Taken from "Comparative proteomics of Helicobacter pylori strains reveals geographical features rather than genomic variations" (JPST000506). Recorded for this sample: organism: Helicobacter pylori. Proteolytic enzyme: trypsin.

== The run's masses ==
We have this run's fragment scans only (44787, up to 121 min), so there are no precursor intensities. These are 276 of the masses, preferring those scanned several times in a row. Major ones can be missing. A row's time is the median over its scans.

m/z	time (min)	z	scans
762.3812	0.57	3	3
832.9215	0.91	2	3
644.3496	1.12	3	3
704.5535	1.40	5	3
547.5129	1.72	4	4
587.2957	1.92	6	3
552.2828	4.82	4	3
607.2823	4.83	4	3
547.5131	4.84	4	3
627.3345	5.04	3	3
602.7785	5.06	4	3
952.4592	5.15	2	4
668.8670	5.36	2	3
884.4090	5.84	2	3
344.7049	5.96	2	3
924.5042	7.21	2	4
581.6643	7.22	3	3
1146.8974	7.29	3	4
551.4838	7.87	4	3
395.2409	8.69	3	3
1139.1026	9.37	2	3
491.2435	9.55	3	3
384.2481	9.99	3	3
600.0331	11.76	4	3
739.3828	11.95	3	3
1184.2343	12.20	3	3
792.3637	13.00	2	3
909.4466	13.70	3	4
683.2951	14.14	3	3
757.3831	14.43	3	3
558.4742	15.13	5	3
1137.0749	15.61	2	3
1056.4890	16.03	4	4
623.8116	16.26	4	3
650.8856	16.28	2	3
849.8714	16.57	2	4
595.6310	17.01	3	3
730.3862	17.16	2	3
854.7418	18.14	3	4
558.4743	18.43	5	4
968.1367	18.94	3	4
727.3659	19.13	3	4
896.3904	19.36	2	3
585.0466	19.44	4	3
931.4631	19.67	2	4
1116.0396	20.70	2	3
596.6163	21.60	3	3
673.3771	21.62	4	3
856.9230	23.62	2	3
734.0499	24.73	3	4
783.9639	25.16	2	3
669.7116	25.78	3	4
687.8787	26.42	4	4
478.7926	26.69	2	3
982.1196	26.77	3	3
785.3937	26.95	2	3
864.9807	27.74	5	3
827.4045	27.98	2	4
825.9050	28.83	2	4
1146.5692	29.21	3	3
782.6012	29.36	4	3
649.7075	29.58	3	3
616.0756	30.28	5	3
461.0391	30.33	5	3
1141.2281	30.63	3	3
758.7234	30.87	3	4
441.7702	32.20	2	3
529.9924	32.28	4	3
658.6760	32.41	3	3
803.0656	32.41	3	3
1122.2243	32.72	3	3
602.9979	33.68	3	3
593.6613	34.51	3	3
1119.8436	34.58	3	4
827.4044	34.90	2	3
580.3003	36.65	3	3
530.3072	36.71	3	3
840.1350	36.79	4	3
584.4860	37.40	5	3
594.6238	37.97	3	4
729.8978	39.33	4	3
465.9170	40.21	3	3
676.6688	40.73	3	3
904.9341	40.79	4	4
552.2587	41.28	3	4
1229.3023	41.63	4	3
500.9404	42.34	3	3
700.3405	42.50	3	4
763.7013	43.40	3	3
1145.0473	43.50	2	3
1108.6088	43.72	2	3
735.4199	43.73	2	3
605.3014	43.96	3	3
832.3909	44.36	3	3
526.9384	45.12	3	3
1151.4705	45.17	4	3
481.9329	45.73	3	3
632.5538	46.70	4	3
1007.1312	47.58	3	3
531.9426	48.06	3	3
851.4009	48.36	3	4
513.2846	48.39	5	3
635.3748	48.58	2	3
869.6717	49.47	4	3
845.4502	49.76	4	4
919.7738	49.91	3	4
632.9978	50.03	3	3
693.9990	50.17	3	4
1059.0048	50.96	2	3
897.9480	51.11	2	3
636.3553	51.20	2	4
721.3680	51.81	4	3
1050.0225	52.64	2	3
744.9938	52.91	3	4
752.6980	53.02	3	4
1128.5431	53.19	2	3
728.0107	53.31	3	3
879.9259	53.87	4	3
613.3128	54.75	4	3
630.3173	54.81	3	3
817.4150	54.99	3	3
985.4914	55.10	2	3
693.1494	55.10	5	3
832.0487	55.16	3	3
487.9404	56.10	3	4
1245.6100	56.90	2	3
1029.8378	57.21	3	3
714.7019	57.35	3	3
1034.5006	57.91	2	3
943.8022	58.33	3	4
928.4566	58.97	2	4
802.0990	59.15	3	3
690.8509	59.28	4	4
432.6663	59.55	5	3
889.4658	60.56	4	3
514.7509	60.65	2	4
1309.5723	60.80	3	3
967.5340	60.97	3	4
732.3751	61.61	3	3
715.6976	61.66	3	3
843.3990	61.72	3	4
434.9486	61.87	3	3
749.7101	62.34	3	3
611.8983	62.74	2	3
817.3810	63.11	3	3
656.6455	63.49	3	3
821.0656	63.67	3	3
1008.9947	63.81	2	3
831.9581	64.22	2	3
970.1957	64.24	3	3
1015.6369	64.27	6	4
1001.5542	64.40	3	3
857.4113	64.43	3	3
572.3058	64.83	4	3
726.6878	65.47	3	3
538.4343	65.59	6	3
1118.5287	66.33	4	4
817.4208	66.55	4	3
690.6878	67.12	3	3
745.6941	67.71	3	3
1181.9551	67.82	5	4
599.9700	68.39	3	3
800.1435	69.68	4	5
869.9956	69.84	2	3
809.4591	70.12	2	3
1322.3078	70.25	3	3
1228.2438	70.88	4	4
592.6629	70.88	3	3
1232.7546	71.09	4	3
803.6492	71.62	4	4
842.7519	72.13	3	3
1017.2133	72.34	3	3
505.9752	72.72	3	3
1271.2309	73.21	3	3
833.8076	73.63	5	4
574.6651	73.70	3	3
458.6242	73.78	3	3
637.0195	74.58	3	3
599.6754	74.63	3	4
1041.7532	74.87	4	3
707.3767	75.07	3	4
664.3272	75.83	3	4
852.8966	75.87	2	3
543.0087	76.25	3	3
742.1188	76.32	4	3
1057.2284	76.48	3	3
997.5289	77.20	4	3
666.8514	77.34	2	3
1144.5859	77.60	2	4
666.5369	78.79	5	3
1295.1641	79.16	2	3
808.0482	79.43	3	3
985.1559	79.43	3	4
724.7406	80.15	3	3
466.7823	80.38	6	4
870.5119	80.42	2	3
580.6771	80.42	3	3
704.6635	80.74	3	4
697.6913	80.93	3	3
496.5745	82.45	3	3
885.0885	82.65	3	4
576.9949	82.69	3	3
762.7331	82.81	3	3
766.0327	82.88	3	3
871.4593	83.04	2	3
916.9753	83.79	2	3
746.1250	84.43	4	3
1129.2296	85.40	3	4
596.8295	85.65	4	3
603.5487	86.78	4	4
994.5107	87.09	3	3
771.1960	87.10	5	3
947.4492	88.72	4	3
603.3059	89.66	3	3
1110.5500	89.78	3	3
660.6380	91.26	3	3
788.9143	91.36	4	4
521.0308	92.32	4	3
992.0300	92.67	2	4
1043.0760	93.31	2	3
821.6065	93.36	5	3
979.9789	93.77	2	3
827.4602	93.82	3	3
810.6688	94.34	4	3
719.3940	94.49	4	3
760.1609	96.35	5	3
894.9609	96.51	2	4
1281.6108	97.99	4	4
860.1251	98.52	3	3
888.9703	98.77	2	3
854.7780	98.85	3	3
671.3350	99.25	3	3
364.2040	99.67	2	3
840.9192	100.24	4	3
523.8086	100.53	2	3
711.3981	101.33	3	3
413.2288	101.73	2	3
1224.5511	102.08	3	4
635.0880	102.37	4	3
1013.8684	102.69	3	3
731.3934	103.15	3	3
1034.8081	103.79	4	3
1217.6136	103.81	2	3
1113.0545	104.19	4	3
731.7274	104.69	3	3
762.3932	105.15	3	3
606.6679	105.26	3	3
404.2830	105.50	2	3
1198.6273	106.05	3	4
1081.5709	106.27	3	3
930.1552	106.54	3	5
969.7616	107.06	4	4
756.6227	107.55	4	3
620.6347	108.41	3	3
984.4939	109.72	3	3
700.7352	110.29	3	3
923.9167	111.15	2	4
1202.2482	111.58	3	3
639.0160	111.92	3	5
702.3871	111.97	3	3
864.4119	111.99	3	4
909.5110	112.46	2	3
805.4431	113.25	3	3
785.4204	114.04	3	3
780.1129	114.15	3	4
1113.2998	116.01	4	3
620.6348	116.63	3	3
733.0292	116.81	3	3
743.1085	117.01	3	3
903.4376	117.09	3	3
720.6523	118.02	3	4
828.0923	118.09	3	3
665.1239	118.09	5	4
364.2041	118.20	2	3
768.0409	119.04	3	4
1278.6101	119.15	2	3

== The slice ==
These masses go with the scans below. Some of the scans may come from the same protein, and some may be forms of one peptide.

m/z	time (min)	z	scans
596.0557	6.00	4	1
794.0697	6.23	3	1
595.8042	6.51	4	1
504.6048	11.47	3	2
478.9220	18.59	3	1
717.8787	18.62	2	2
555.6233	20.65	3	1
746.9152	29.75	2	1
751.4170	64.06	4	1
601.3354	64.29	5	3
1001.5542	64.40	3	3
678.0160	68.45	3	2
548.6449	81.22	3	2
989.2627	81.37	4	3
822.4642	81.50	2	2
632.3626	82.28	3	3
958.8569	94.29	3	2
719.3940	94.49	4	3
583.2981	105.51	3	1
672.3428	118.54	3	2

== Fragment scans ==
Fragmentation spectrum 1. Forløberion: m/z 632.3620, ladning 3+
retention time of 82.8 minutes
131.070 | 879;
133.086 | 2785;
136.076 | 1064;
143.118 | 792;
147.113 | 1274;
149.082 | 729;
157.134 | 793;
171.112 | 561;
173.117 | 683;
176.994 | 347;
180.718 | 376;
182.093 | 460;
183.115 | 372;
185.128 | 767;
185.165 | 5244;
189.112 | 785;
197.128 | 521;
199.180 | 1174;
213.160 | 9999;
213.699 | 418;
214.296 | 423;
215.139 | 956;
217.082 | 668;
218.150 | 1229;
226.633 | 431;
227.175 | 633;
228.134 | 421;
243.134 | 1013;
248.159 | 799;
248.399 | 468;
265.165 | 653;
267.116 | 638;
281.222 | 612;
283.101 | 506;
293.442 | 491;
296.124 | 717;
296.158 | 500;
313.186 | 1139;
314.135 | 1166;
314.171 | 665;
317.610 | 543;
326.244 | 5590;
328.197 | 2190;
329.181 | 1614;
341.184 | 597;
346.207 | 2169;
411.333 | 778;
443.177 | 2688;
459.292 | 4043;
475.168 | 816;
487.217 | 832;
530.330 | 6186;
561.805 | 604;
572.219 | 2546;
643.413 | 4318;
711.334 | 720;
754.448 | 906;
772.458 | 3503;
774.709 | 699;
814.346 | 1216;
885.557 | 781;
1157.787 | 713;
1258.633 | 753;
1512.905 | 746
Sequences that fit: {"VLLIPTDEELEIAIQAK": "50%", "VLLIPTDEELEIALQAK": "50%"}
Protein: Phosphate acetyltransferase (pta, A0AAE7PEX6)
Identified fragments (best match):
147.113: y1+
218.150: y2+
346.207: y3+
459.292: y4+
530.330: y5+
643.413: y6+
772.458: y7+
213.160: b2+
326.244: b3+
328.197: y3-H2O+
329.181: y3-NH3+
754.448: y7-H2O+
185.165: a2+
157.134: int IA-CO
185.128: int IA
199.180: int LL-CO
215.139: int EL-CO
217.082: int TD
227.175: int LL
243.134: int EL
296.124: int PTD-H2O
296.158: int EIA-H2O
313.186: int AIQ
314.135: int PTD
314.171: int EIA
443.177: int PTDE
475.168: int TDEE
572.219: int PTDEE

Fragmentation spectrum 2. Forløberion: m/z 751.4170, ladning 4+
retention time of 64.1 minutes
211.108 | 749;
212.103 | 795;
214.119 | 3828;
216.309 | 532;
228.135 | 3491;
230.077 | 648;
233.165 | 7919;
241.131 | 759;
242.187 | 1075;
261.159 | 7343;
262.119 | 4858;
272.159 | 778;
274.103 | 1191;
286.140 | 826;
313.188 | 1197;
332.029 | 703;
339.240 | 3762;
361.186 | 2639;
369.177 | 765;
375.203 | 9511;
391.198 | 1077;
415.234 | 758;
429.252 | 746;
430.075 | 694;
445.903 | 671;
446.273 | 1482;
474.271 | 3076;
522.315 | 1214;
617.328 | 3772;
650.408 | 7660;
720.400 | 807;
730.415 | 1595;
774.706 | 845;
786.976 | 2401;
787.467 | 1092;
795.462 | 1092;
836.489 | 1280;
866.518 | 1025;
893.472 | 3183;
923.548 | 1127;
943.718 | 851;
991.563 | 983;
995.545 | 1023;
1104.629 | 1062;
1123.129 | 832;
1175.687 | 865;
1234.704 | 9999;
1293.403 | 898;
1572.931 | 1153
Sequences that fit: {"IFNVVGESIDNLEPLKPSLTWPIHRK": "90%"}
Protein: ATP synthase subunit beta (atpD, P55988)
Identified fragments:
650.408: y5+
836.489: y6+
313.188: y7+++
1234.704: y10+
1572.931: y13+
786.976: y13++
261.159: b2+
375.203: b3+
474.271: b4+
233.165: a2+
446.273: a4+
214.119: int NV
228.135: int NL
230.077: int DN
242.187: int LK
262.119: int FN
274.103: int GES
286.140: int VGE
339.240: int PLK
361.186: int FNV

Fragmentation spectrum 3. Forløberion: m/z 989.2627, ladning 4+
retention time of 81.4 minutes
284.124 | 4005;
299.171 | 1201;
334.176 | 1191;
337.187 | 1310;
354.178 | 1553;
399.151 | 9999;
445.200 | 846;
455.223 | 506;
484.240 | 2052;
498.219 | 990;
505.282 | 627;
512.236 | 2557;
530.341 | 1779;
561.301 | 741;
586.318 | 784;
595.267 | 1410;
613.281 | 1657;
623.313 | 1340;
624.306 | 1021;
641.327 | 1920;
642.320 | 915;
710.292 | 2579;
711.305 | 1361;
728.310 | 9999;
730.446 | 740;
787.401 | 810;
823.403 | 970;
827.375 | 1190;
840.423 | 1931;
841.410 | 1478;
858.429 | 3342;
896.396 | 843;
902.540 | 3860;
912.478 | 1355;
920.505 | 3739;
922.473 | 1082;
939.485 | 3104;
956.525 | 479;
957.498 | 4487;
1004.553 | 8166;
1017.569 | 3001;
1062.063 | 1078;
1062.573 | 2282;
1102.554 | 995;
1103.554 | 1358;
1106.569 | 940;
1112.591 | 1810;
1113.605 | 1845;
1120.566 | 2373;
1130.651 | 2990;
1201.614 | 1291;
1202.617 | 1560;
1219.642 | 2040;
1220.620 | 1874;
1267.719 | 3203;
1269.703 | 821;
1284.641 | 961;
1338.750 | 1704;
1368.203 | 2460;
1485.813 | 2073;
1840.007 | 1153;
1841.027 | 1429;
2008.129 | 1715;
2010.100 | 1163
Sequences that fit: {"NGSITSVQAVYVPADDLTDPAPASVFAHLDATTVLNRK": "90%"}
Protein: ATP synthase subunit beta (atpD, P55988)
Identified fragments:
530.341: y4+
730.446: y6+
902.540: y8+
1017.569: y9+
1130.651: y10+
1267.719: y11+
1338.750: y12+
1485.813: y13+
1840.007: y17+
920.505: y17++
2008.129: y19+
1004.553: y19++
1062.063: y20++
1112.591: y21++
1368.203: y26++
912.478: y26+++
787.401: b8+
858.429: b9+
957.498: b10+
1120.566: b11+
1219.642: b12+
354.178: b4-H2O+
455.223: b5-H2O+
641.327: b7-H2O+
642.320: b7-NH3+
840.423: b9-H2O+
841.410: b9-NH3+
939.485: b10-H2O+
1102.554: b11-H2O+
1103.554: b11-NH3+
1201.614: b12-H2O+
1202.617: b12-NH3+
284.124: int PAD
299.171: int VQA
334.176: int AVY
337.187: int PAPA
399.151: int PADD
512.236: int PADDL
613.281: int PADDLT
1062.573: y20++ isotope

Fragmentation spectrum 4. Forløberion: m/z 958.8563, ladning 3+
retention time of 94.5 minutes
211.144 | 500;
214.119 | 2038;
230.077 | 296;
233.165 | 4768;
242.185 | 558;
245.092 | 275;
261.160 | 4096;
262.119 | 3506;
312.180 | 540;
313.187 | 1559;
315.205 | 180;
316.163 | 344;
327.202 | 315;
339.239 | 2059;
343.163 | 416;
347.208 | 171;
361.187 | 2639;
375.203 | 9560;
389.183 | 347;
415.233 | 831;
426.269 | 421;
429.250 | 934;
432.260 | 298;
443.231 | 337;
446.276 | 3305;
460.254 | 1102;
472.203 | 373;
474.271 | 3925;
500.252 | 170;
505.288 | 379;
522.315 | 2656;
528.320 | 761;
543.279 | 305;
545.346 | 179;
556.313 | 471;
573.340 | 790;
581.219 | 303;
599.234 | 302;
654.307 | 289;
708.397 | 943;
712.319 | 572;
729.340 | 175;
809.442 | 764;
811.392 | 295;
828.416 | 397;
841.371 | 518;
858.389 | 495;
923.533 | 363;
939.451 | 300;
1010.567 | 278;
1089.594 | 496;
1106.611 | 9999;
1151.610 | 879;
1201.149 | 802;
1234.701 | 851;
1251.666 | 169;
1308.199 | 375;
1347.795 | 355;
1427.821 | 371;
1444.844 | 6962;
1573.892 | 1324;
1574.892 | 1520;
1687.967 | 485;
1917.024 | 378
Relative to scan 2, the neutral mass is about 128.09 Da lighter. Recurring here: scan 2's b2+, b3+ and b4+. Moved by the same mass: scan 2's y5+ to 522.315 (y4+ here), y6+ to 708.397 (y5+ here), y10+ to 1106.611 (y9+ here), y13+ to 1444.844 (y12+ here).
Sequences that fit: {"IFNVVGESIDNLEPLKPSLTWPIHR": "99%"}
Protein: ATP synthase subunit beta (atpD, P55988)
Identified fragments:
312.180: y2+
522.315: y4+
708.397: y5+
809.442: y6+
505.288: y8++
1106.611: y9+
1234.701: y10+
1347.795: y11+
1444.844: y12+
1573.892: y13+
1151.610: y20++
1201.149: y21++
261.160: b2+
375.203: b3+
474.271: b4+
573.340: b5+
1089.594: y9-NH3+
1427.821: y12-NH3+
556.313: b5-NH3+
233.165: a2+
347.208: a3+
446.276: a4+
545.346: a5+
211.144: int PL
214.119: int NV
230.077: int DN
242.185: int LK
262.119: int FN
313.187: int NVV
339.239: int PLK
343.163: int IDN
361.187: int FNV
426.269: int LKPS
460.254: int FNVV
472.203: int DNLE
1574.892: y13+ isotope

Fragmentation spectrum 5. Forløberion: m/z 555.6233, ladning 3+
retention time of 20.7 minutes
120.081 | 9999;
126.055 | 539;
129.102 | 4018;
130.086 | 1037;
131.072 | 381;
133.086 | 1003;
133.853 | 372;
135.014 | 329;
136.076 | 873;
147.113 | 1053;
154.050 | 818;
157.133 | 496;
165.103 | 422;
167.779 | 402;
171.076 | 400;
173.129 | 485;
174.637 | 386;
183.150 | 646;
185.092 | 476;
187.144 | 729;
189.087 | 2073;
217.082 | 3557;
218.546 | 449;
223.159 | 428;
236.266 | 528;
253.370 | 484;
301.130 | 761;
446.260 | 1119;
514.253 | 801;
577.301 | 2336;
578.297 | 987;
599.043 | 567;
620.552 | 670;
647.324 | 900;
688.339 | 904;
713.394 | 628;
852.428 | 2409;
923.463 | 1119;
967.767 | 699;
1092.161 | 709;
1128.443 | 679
Sequences that fit: {"SEITTPLAFQMGLEK": "90%"}
Protein: Phosphate acetyltransferase (pta, A0AAE7PEX6)
Identified fragments:
147.113: y1+
446.260: y4+
577.301: y5+
852.428: y7+
923.463: y8+
217.082: b2+
129.102: y1-H2O+
130.086: y1-NH3+
688.339: y6-NH3+
514.253: b5-H2O+
189.087: a2+
120.081: immonium F

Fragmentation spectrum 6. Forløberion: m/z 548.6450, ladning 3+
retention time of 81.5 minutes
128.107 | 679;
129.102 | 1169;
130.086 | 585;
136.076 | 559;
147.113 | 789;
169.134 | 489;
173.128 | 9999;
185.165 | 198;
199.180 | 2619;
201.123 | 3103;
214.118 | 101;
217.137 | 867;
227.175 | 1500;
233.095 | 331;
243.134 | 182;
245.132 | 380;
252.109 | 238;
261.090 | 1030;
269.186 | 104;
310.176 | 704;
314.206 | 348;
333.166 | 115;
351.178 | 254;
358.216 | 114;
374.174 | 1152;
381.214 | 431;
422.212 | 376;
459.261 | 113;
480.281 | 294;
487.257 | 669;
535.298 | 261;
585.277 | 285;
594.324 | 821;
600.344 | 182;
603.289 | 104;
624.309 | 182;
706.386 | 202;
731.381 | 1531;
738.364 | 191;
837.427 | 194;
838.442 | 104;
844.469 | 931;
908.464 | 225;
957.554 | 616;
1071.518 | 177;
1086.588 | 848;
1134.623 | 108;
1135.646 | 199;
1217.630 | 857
Sequences that fit: {"TVIIMELIHNVAYK": "99%"}
Protein: ATP synthase subunit beta (atpD, P55988)
Identified fragments:
147.113: y1+
310.176: y2+
381.214: y3+
480.281: y4+
594.324: y5+
731.381: y6+
844.469: y7+
957.554: y8+
1086.588: y9+
1217.630: y10+
201.123: b2+
314.206: b3+
129.102: y1-H2O+
130.086: y1-NH3+
173.128: a2+
199.180: int II-CO
214.118: int NV
217.137: int IM-CO
227.175: int II
233.095: int ME-CO
243.134: int EL
245.132: int IM
252.109: int HN
261.090: int ME
351.178: int HNV
358.216: int IIM
374.174: int IME
422.212: int HNVA
487.257: int IIME
136.076: immonium Y

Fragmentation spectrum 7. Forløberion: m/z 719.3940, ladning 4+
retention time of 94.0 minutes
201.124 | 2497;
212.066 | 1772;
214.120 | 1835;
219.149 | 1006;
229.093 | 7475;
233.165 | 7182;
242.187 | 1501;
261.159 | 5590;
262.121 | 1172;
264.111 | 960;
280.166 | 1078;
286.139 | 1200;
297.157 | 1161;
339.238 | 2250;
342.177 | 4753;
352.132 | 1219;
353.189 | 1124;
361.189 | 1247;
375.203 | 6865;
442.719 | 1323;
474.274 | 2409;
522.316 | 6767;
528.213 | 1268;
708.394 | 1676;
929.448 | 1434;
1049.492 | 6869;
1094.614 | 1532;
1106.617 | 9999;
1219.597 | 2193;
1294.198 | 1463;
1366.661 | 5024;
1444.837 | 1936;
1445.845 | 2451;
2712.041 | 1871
The same neutral mass as scan 4, in a different charge state. Recurring here: scan 4's b2+, b3+, b4+, y4+, y5+, y9+ and y12+.
Sequences that fit: {"IFNVVGESIDNLEPLKPSLTWPIHR": "90%"}
Protein: ATP synthase subunit beta (atpD, P55988)
Identified fragments:
522.316: y4+
708.394: y5+
1106.617: y9+
1444.837: y12+
261.159: b2+
375.203: b3+
474.274: b4+
233.165: a2+
201.124: int SI
214.120: int NV
242.187: int LK
262.121: int FN
286.139: int VGE
339.238: int PLK
361.189: int FNV
1445.845: y12+ isotope

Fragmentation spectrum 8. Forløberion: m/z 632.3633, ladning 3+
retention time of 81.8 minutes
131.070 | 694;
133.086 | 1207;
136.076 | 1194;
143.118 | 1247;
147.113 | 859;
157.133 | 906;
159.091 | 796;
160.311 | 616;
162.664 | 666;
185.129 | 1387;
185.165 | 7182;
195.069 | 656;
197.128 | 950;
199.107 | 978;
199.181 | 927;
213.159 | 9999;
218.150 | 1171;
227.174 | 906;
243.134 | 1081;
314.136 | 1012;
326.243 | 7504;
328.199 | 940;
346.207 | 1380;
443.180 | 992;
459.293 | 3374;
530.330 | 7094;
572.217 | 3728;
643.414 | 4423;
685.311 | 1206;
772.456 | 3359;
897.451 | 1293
Sequences that fit: {"VLLIPTDEELEIAIQAK": "50%", "VLLIPTDEELEIALQAK": "50%"}
Protein: Phosphate acetyltransferase (pta, A0AAE7PEX6)
Identified fragments (best match):
147.113: y1+
218.150: y2+
346.207: y3+
459.293: y4+
530.330: y5+
643.414: y6+
772.456: y7+
213.159: b2+
326.243: b3+
328.199: y3-H2O+
185.165: a2+
157.133: int IA-CO
185.129: int IA
199.107: int PT
199.181: int LL-CO
227.174: int LL
243.134: int EL
314.136: int PTD
443.180: int PTDE
572.217: int PTDEE

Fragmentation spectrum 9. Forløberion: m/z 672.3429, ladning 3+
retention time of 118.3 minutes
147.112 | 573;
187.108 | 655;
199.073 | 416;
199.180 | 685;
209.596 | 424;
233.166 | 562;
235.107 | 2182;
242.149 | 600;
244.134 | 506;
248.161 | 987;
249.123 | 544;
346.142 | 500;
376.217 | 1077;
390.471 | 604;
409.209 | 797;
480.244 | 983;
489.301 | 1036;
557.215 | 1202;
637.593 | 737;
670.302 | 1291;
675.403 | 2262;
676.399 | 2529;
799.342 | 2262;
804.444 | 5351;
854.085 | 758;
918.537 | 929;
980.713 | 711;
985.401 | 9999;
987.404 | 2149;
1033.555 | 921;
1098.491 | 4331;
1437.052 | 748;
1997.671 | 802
Sequences that fit: {"[-17.0265]-QRC[+57.0215]ELEADLIESVLQTK": "99%"}
Protein: a variant or close relative of Phosphate acetyltransferase (pta, A0AAE7PEX6)
Identified fragments:
147.112: y1+
248.161: y2+
376.217: y3+
489.301: y4+
675.403: y6+
804.444: y7+
557.215: b4+
670.302: b5+
799.342: b6+
985.401: b8+
1098.491: b9+
187.108: int SV
242.149: int LQ

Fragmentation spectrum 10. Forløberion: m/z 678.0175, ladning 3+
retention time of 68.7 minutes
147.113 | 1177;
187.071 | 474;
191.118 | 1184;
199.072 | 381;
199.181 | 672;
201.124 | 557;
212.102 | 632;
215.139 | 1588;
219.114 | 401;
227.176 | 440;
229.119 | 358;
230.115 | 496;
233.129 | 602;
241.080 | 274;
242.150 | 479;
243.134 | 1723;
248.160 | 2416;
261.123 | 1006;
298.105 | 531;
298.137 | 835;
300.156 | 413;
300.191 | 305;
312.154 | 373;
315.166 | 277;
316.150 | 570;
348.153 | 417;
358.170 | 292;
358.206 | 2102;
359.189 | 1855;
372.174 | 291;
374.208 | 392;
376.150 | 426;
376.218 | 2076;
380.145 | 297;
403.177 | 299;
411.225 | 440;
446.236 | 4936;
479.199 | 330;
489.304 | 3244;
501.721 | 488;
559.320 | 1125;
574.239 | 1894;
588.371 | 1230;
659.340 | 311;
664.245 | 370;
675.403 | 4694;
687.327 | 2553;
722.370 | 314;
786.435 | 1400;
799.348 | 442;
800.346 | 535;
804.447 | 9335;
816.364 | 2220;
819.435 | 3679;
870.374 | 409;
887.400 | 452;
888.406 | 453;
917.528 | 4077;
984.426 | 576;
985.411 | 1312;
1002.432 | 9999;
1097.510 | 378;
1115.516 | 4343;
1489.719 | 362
Compared with scan 9, this peptide measures about 17.02 Da heavier. The peaks in common include scan 9's y1+, y2+, y3+, y4+, y6+ and y7+. Moved by the same mass: that scan's b4+ to 574.239, b5+ to 687.327, b6+ to 816.364, b8+ to 1002.432, b9+ to 1115.516.
Sequences that fit: {"QRC[+57.0215]ELEADLIESVLQTK": "99%"}
Protein: a variant or close relative of Phosphate acetyltransferase (pta, A0AAE7PEX6)
Identified fragments:
147.113: y1+
248.160: y2+
376.218: y3+
489.304: y4+
588.371: y5+
675.403: y6+
804.447: y7+
917.528: y8+
574.239: b4+
687.327: b5+
816.364: b6+
887.400: b7+
1002.432: b8+
501.721: b8++
1115.516: b9+
358.206: y3-H2O+
359.189: y3-NH3+
786.435: y7-H2O+
799.348: b6-NH3+
870.374: b7-NH3+
984.426: b8-H2O+
985.411: b8-NH3+
1097.510: b9-H2O+
187.071: int AD
199.181: int LI-CO
201.124: int DL-CO
212.102: int QT-H2O
215.139: int EL-CO
227.176: int LI
229.119: int DL
230.115: int QT
242.150: int LQ
243.134: int EL
298.137: int ESV-H2O
300.156: int ADL
300.191: int SVL
316.150: int ESV
372.174: int ELE
888.406: b7+ isotope

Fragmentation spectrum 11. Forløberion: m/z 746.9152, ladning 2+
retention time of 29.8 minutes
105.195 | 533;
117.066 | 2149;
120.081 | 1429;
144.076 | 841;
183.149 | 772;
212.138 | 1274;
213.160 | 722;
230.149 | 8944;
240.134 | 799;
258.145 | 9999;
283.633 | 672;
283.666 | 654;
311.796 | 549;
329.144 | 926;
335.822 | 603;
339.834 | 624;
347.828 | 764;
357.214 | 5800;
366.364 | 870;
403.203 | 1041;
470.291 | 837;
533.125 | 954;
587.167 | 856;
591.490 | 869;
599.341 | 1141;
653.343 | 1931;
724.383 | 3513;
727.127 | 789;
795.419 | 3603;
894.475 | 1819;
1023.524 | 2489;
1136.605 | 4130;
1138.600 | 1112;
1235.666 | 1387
Sequences that fit: {"[+57.0215]-SLVLEVAAHLGGNR": "65%"}
Protein: ATP synthase subunit beta (atpD, P55988), if the peptide is right
Identified fragments:
403.203: y4+
653.343: y6+
724.383: y7+
795.419: y8+
894.475: y9+
1023.524: y10+
1136.605: y11+
1235.666: y12+
258.145: b2+
357.214: b3+
470.291: b4+
599.341: b5+
240.134: b2-H2O+
117.066: a1+
230.149: a2+
213.160: int LV

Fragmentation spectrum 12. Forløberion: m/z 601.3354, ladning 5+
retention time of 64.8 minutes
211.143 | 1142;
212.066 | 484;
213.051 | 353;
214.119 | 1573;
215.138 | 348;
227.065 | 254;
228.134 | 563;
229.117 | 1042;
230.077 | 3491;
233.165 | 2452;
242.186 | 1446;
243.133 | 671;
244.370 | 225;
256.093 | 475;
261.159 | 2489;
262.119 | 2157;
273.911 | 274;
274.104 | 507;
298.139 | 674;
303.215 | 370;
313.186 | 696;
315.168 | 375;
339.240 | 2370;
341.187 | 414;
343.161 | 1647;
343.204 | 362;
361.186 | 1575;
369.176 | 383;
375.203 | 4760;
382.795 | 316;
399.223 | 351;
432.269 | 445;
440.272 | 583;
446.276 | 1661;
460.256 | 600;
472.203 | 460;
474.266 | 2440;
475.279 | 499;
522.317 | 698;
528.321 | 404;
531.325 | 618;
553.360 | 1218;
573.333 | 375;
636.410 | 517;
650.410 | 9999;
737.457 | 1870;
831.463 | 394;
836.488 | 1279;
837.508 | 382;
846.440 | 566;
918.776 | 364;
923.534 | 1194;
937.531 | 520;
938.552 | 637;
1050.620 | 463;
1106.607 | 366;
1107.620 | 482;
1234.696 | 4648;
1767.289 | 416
Same neutral mass as scan 2, in a different charge state. Recurring here: that scan's b2+, b3+, b4+, y5+, y6+, y7+++ and y10+.
Sequences that fit: {"IFNVVGESIDNLEPLKPSLTWPIHRK": "99%"}
Protein: ATP synthase subunit beta (atpD, P55988)
Identified fragments:
303.215: y2+
440.272: y3+
553.360: y4+
650.410: y5+
836.488: y6+
937.531: y7+
313.186: y7+++
1050.620: y8+
1234.696: y10+
261.159: b2+
375.203: b3+
474.266: b4+
573.333: b5+
846.440: b8+
233.165: a2+
446.276: a4+
211.143: int PL
214.119: int NV
215.138: int LT
228.134: int NL
229.117: int ID
230.077: int DN
242.186: int LK
243.133: int LE
256.093: int GES-H2O
262.119: int FN
274.104: int GES
339.240: int PLK
343.161: int IDN
361.186: int FNV
399.223: int PSLT
460.256: int FNVV
472.203: int DNLE
636.410: int PLKPSL

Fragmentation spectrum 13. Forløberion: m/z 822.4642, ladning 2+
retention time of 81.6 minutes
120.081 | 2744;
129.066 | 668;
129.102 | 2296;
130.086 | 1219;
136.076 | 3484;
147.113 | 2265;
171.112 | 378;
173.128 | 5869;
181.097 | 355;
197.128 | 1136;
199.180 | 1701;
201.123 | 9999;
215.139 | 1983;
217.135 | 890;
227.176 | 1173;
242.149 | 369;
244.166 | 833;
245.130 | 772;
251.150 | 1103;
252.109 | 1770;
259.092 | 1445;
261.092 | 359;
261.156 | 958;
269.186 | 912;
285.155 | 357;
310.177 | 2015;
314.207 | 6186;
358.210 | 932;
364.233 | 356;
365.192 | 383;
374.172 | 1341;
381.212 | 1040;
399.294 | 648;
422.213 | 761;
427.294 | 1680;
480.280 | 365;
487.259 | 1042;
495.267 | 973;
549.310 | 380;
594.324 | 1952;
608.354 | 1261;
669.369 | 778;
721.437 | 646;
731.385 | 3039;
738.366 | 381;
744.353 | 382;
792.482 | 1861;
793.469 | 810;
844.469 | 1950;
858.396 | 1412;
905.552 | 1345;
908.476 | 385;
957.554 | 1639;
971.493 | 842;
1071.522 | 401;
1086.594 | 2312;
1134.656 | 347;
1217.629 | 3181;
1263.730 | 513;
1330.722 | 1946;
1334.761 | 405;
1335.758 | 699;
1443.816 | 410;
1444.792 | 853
The same neutral mass as scan 6, in a different charge state and at about the same time. Shared peaks include that scan's y3+, y4+, y5+, y6+, y7+, y8+, y9+ and y10+.
Sequences that fit: {"TVIIMELIHNVAYK": "99%"}
Protein: ATP synthase subunit beta (atpD, P55988)
Identified fragments:
147.113: y1+
310.177: y2+
381.212: y3+
480.280: y4+
594.324: y5+
731.385: y6+
844.469: y7+
957.554: y8+
1086.594: y9+
1217.629: y10+
1330.722: y11+
1443.816: y12+
201.123: b2+
314.207: b3+
427.294: b4+
1263.730: b11+
1334.761: b12+
129.102: y1-H2O+
130.086: y1-NH3+
669.369: b6-H2O+
173.128: a2+
399.294: a4+
171.112: int VA
199.180: int II-CO
217.135: int IM-CO
227.176: int II
245.130: int IM
251.150: int IH
252.109: int HN
261.092: int ME
285.155: int NVA
364.233: int LIH
365.192: int IHN
374.172: int IME
422.213: int HNVA
487.259: int IIME
136.076: immonium Y

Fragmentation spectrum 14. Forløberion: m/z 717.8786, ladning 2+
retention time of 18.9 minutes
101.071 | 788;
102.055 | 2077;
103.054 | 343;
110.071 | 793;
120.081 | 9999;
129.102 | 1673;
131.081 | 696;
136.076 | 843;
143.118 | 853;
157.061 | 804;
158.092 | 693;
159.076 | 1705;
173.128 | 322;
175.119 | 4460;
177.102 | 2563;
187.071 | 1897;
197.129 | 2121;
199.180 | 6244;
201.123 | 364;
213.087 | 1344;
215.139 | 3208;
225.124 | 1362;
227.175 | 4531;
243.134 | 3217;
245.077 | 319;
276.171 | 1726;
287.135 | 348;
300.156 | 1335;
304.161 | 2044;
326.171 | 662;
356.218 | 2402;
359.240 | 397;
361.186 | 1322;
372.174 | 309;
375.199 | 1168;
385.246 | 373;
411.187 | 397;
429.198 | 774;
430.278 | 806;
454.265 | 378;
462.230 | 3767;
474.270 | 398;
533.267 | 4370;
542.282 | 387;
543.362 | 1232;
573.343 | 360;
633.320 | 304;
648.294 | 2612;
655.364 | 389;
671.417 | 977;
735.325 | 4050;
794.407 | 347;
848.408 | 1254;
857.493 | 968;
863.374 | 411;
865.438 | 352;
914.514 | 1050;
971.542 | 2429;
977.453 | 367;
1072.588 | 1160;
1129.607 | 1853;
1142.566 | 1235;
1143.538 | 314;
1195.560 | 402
Sequences that fit: {"TGFGTGGWQLAALR": "99%"}
Protein: GMP reductase (guaC, A0A7K1P278)
Identified fragments:
175.119: y1+
359.240: y3+
430.278: y4+
543.362: y5+
671.417: y6+
857.493: y7+
914.514: y8+
971.542: y9+
1072.588: y10+
1129.607: y11+
159.076: b2+
158.092: y1-NH3+
131.081: a2+
101.071: immonium Q
120.081: immonium F

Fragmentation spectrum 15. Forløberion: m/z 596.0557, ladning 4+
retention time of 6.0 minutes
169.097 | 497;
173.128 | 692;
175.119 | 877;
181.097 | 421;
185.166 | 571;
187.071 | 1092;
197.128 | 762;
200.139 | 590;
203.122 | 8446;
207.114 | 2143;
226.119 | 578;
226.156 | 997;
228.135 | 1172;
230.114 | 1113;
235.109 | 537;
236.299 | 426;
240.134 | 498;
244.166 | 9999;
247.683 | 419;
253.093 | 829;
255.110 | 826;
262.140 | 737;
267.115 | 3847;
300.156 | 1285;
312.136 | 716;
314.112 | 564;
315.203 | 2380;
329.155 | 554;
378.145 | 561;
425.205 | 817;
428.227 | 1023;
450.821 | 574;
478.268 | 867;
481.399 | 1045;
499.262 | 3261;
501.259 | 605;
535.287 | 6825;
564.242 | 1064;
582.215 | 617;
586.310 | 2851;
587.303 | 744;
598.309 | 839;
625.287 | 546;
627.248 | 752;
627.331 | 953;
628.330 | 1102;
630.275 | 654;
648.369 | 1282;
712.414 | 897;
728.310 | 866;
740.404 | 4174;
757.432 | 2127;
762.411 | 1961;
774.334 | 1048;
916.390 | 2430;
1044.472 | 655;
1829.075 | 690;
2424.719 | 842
Sequences that fit: {"RYDELQTTHDFVINLGYAPK isolated at M+1": "90%"}
Protein: a variant or close relative of Phosphate acetyltransferase (pta, A0AAE7PEX6)
Identified fragments:
244.166: y2+
315.203: y3+
478.268: y4+
535.287: y5+
648.369: y6+
762.411: y7+
564.242: b4+
630.275: b10++
226.156: y2-H2O+

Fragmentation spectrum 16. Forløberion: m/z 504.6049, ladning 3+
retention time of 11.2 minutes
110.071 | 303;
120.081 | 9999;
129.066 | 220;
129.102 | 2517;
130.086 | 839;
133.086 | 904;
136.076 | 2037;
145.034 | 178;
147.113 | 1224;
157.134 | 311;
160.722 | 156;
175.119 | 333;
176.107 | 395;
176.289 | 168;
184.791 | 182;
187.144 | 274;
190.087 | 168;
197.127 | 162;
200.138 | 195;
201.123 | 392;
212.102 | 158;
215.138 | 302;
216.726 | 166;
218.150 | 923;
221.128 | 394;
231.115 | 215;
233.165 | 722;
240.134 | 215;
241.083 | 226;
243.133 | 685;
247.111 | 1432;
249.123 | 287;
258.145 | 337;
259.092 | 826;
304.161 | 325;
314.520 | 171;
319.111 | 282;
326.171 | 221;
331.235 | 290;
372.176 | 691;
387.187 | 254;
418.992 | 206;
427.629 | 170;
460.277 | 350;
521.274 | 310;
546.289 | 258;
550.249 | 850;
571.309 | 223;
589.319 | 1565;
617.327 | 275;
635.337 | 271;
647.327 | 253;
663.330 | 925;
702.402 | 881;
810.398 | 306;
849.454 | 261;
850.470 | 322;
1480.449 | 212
Sequences that fit: {"KEEYLFIEELAK": "99%"}
Protein: GMP reductase (guaC, A0A7K1P278)
Identified fragments:
147.113: y1+
218.150: y2+
331.235: y3+
460.277: y4+
589.319: y5+
702.402: y6+
258.145: b2+
387.187: b3+
550.249: b4+
663.330: b5+
810.398: b6+
129.102: y1-H2O+
130.086: y1-NH3+
200.138: y2-H2O+
201.123: y2-NH3+
571.309: y5-H2O+
240.134: b2-H2O+
635.337: a5+
215.138: int IE-CO
241.083: int EE-H2O
243.133: int IE
259.092: int EE
372.176: int IEE
120.081: immonium F
136.076: immonium Y

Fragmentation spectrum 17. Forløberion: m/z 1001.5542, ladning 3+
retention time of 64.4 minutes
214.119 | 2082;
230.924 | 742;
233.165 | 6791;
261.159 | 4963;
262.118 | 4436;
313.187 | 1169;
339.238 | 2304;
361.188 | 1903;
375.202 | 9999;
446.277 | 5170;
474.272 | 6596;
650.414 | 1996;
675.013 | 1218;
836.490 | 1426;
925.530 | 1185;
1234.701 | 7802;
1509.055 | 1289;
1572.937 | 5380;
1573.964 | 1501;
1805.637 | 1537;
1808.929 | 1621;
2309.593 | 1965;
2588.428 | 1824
The same neutral mass as scan 12, in a different charge state and at about the same time. Shared peaks include that scan's b2+, b3+, b4+, y5+, y6+ and y10+.
Sequences that fit: {"IFNVVGESIDNLEPLKPSLTWPIHRK": "90%"}
Protein: ATP synthase subunit beta (atpD, P55988)
Identified fragments:
650.414: y5+
836.490: y6+
1234.701: y10+
1572.937: y13+
261.159: b2+
375.202: b3+
474.272: b4+
233.165: a2+
446.277: a4+
214.119: int NV
262.118: int FN
313.187: int NVV
339.238: int PLK
361.188: int FNV

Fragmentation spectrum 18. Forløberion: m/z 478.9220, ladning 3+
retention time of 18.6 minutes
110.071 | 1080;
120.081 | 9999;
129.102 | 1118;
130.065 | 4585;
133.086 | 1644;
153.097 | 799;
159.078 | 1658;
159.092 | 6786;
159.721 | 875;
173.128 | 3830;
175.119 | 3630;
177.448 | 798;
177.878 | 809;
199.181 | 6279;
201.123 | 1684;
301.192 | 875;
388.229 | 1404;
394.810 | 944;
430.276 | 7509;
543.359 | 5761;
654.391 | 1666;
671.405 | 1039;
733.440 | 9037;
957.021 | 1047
The same neutral mass as scan 14, in a different charge state and at about the same time. The peaks in common include scan 14's b2+, y1+, y4+ and y5+.
Sequences that fit: {"TGFGTGGWQLAALR": "90%"}
Protein: GMP reductase (guaC, A0A7K1P278)
Identified fragments:
175.119: y1+
430.276: y4+
543.359: y5+
159.078: b2+
654.391: y6-NH3+
120.081: immonium F
159.092: immonium W

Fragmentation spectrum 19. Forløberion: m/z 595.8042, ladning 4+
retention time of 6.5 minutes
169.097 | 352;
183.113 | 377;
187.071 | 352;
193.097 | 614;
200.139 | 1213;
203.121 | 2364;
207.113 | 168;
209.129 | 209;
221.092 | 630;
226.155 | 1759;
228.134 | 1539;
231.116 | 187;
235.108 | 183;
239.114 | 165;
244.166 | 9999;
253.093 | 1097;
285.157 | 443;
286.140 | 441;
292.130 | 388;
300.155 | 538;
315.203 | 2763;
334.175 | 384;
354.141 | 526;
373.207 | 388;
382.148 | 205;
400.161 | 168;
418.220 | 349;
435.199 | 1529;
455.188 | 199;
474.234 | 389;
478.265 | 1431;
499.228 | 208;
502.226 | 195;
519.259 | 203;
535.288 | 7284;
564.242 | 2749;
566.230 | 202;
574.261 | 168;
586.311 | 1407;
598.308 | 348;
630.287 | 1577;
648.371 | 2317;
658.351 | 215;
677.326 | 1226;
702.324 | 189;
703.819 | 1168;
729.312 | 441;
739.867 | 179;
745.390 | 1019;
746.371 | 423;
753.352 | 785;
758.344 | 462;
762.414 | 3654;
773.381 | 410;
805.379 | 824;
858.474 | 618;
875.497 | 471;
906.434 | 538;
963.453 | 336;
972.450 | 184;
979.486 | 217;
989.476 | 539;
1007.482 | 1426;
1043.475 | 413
Sequences that fit: {"RYDELQTTHDFVINLGYAPK": "99%"}
Protein: a variant or close relative of Phosphate acetyltransferase (pta, A0AAE7PEX6)
Identified fragments:
244.166: y2+
315.203: y3+
478.265: y4+
535.288: y5+
648.371: y6+
762.414: y7+
875.497: y8+
435.199: b3+
564.242: b4+
677.326: b5+
805.379: b6+
906.434: b7+
1007.482: b8+
630.287: b10++
703.819: b11++
753.352: b12++
226.155: y2-H2O+
745.390: y7-NH3+
858.474: y8-NH3+
989.476: b8-H2O+
979.486: a8+
169.097: int AP
193.097: int GY-CO
200.139: int IN-CO
207.113: int YA-CO
221.092: int GY
228.134: int IN
235.108: int YA
239.114: int TH
253.093: int HD
285.157: int NLG
292.130: int GYA
334.175: int LGY
354.141: int THD
400.161: int HDF
455.188: int TTHD
499.228: int HDFV

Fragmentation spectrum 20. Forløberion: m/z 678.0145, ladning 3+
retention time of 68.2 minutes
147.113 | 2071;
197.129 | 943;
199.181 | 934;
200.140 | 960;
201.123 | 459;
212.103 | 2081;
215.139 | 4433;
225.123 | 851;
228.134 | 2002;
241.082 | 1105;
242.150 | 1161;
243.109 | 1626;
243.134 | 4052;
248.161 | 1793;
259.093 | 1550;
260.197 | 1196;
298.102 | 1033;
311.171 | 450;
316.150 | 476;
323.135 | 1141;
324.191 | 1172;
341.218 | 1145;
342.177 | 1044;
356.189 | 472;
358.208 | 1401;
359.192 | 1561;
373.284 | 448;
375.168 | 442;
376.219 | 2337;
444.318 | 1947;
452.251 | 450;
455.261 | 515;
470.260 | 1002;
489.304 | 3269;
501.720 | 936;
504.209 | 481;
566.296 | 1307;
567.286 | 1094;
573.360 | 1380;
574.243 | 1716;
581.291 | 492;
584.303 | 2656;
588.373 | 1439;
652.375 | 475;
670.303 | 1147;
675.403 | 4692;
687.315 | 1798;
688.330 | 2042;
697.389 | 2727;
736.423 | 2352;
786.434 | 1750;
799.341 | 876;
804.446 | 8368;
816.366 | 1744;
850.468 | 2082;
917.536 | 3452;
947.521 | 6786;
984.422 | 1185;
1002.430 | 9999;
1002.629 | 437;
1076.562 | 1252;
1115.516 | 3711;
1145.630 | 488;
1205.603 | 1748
Same precursor as scan 10. Recurring here: that scan's y1+, y2+, y3+, y4+, y5+, y6+, y7+ and y8+.
Sequences that fit: {"QRC[+57.0215]ELEADLIESVLQTK": "90%"}
Protein: a variant or close relative of Phosphate acetyltransferase (pta, A0AAE7PEX6)
Identified fragments:
147.113: y1+
248.161: y2+
376.219: y3+
489.304: y4+
588.373: y5+
675.403: y6+
804.446: y7+
917.536: y8+
574.243: b4+
816.366: b6+
1002.430: b8+
501.720: b8++
1115.516: b9+
358.208: y3-H2O+
359.192: y3-NH3+
786.434: y7-H2O+
670.303: b5-NH3+
799.341: b6-NH3+
984.422: b8-H2O+
215.139: int EL-CO
225.123: int EL-H2O
242.150: int LQ
243.134: int EL
316.150: int ESV
341.218: int VLQ

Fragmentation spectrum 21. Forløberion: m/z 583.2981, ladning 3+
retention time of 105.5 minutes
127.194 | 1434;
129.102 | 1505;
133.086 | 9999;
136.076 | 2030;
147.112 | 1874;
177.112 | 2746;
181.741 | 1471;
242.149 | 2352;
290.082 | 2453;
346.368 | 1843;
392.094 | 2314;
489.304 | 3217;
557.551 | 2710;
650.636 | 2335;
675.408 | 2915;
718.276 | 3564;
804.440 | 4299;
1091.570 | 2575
Relative to scan 20, the neutral mass is about 284.15 Da lighter. Shared peaks include scan 20's y1+, y4+, y6+ and y7+. Shifted by that mass: scan 20's b8+ to 718.276 (b6+ here).
Sequences that fit: {"C[+57.0215]ELEADLIESVLQTK": "90%"}
Protein: a variant or close relative of Phosphate acetyltransferase (pta, A0AAE7PEX6)
Identified fragments:
147.112: y1+
489.304: y4+
675.408: y6+
804.440: y7+
290.082: b2+
718.276: b6+
129.102: y1-H2O+

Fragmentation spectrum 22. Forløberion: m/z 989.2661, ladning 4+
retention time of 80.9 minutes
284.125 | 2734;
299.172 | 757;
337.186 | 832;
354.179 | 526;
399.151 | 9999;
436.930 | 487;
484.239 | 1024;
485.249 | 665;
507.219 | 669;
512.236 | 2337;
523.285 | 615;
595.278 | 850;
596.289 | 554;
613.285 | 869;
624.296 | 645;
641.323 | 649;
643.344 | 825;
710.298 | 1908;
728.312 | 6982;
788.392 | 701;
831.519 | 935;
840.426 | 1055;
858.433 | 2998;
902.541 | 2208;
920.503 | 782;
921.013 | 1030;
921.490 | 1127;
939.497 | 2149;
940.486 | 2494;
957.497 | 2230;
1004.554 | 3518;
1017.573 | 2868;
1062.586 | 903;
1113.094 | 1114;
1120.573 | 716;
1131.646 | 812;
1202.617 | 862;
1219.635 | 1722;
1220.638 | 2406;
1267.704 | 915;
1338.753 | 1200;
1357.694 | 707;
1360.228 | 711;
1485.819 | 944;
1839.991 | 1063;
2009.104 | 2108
The same precursor as scan 3. Shared peaks include scan 3's y8+, y9+, y11+, y12+, y13+, y17+, y17++ and y19++.
Sequences that fit: {"NGSITSVQAVYVPADDLTDPAPASVFAHLDATTVLNRK": "90%"}
Protein: ATP synthase subunit beta (atpD, P55988)
Identified fragments:
831.519: y7+
902.541: y8+
1017.573: y9+
1267.704: y11+
1338.753: y12+
1485.819: y13+
1839.991: y17+
920.503: y17++
1004.554: y19++
858.433: b9+
957.497: b10+
1120.573: b11+
1219.635: b12+
354.179: b4-H2O+
641.323: b7-H2O+
840.426: b9-H2O+
939.497: b10-H2O+
940.486: b10-NH3+
1202.617: b12-NH3+
284.125: int PAD
299.172: int VQA
337.186: int PAPA
399.151: int PADD
512.236: int PADDL
523.285: int PAPASV
613.285: int PADDLT
921.013: y17++ isotope
1220.638: b12+ isotope

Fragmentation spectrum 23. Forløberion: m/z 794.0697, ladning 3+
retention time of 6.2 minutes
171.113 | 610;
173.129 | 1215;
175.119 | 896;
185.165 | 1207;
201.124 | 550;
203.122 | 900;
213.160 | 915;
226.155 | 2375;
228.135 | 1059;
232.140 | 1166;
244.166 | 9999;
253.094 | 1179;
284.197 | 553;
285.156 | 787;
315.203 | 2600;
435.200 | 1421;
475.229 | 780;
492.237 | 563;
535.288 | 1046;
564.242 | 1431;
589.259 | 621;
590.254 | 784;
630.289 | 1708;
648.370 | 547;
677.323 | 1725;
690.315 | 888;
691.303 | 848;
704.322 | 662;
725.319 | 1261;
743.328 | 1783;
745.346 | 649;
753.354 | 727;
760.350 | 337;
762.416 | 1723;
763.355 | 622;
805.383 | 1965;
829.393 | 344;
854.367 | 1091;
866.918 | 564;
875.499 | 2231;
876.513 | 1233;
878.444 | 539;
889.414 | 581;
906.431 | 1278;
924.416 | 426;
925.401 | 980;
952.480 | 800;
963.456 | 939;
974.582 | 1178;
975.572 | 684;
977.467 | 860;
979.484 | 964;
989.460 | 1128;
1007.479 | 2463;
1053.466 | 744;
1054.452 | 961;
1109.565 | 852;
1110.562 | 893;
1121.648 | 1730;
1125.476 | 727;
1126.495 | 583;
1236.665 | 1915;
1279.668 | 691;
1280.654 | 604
The same neutral mass as scan 19, in a different charge state and at about the same time. The peaks in common include scan 19's b10++, b12++, y2+, y3+, y5+, y6+, y7+ and y8+.
Sequences that fit: {"RYDELQTTHDFVINLGYAPK": "99%"}
Protein: a variant or close relative of Phosphate acetyltransferase (pta, A0AAE7PEX6)
Identified fragments:
244.166: y2+
315.203: y3+
535.288: y5+
648.370: y6+
762.416: y7+
875.499: y8+
1236.665: y11+
435.200: b3+
564.242: b4+
677.323: b5+
805.383: b6+
906.431: b7+
1007.479: b8+
630.289: b10++
753.354: b12++
866.918: b14++
226.155: y2-H2O+
889.414: b7-NH3+
989.460: b8-H2O+
979.484: a8+
171.113: int LG
185.165: int VI-CO
213.160: int VI
228.135: int IN
253.094: int HD
285.156: int NLG

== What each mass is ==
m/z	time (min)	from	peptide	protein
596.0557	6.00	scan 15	RYDELQTTHDFVINLGYAPK isolated at M+1	a variant or close relative of pta
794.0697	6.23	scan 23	RYDELQTTHDFVINLGYAPK	a variant or close relative of pta
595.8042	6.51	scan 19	RYDELQTTHDFVINLGYAPK	a variant or close relative of pta
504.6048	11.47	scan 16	KEEYLFIEELAK	guaC
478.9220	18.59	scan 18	TGFGTGGWQLAALR	guaC
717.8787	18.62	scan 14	TGFGTGGWQLAALR	guaC
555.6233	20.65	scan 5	SEITTPLAFQMGLEK	pta
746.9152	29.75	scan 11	[+57.0215]-SLVLEVAAHLGGNR (uncertain)	atpD, if the peptide is right
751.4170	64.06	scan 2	IFNVVGESIDNLEPLKPSLTWPIHRK	atpD
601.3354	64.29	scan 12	IFNVVGESIDNLEPLKPSLTWPIHRK	atpD
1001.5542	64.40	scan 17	IFNVVGESIDNLEPLKPSLTWPIHRK	atpD
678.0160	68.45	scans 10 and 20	QRC[+57.0215]ELEADLIESVLQTK	a variant or close relative of pta
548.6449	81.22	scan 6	TVIIMELIHNVAYK	atpD
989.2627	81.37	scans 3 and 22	NGSITSVQAVYVPADDLTDPAPASVFAHLDATTVLNRK	atpD
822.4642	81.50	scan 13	TVIIMELIHNVAYK	atpD
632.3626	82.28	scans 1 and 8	VLLIPTDEELEIAIQAK (I or L uncertain)	pta
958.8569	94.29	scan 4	IFNVVGESIDNLEPLKPSLTWPIHR	atpD
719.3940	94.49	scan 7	IFNVVGESIDNLEPLKPSLTWPIHR	atpD
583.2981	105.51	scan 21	C[+57.0215]ELEADLIESVLQTK	a variant or close relative of pta
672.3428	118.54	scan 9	[-17.0265]-QRC[+57.0215]ELEADLIESVLQTK	a variant or close relative of pta

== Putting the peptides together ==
- Scans 1, 5, 8, 9, 10, 15, 19, 20, 21 and 23: 5 peptides of Phosphate acetyltransferase (pta, A0AAE7PEX6) or of its close relatives.
- Scans 2, 3, 4, 6, 7, 12, 13, 17 and 22: 4 peptides of ATP synthase subunit beta (atpD, P55988). These scans cover residues 93-118, 162-175 and 294-331 of its 469 residues. Scan 11 may belong here too.
- Scans 14, 16 and 18: 2 peptides of GMP reductase (guaC, A0A7K1P278). These scans cover residues 97-108 and 182-195 of its 327 residues.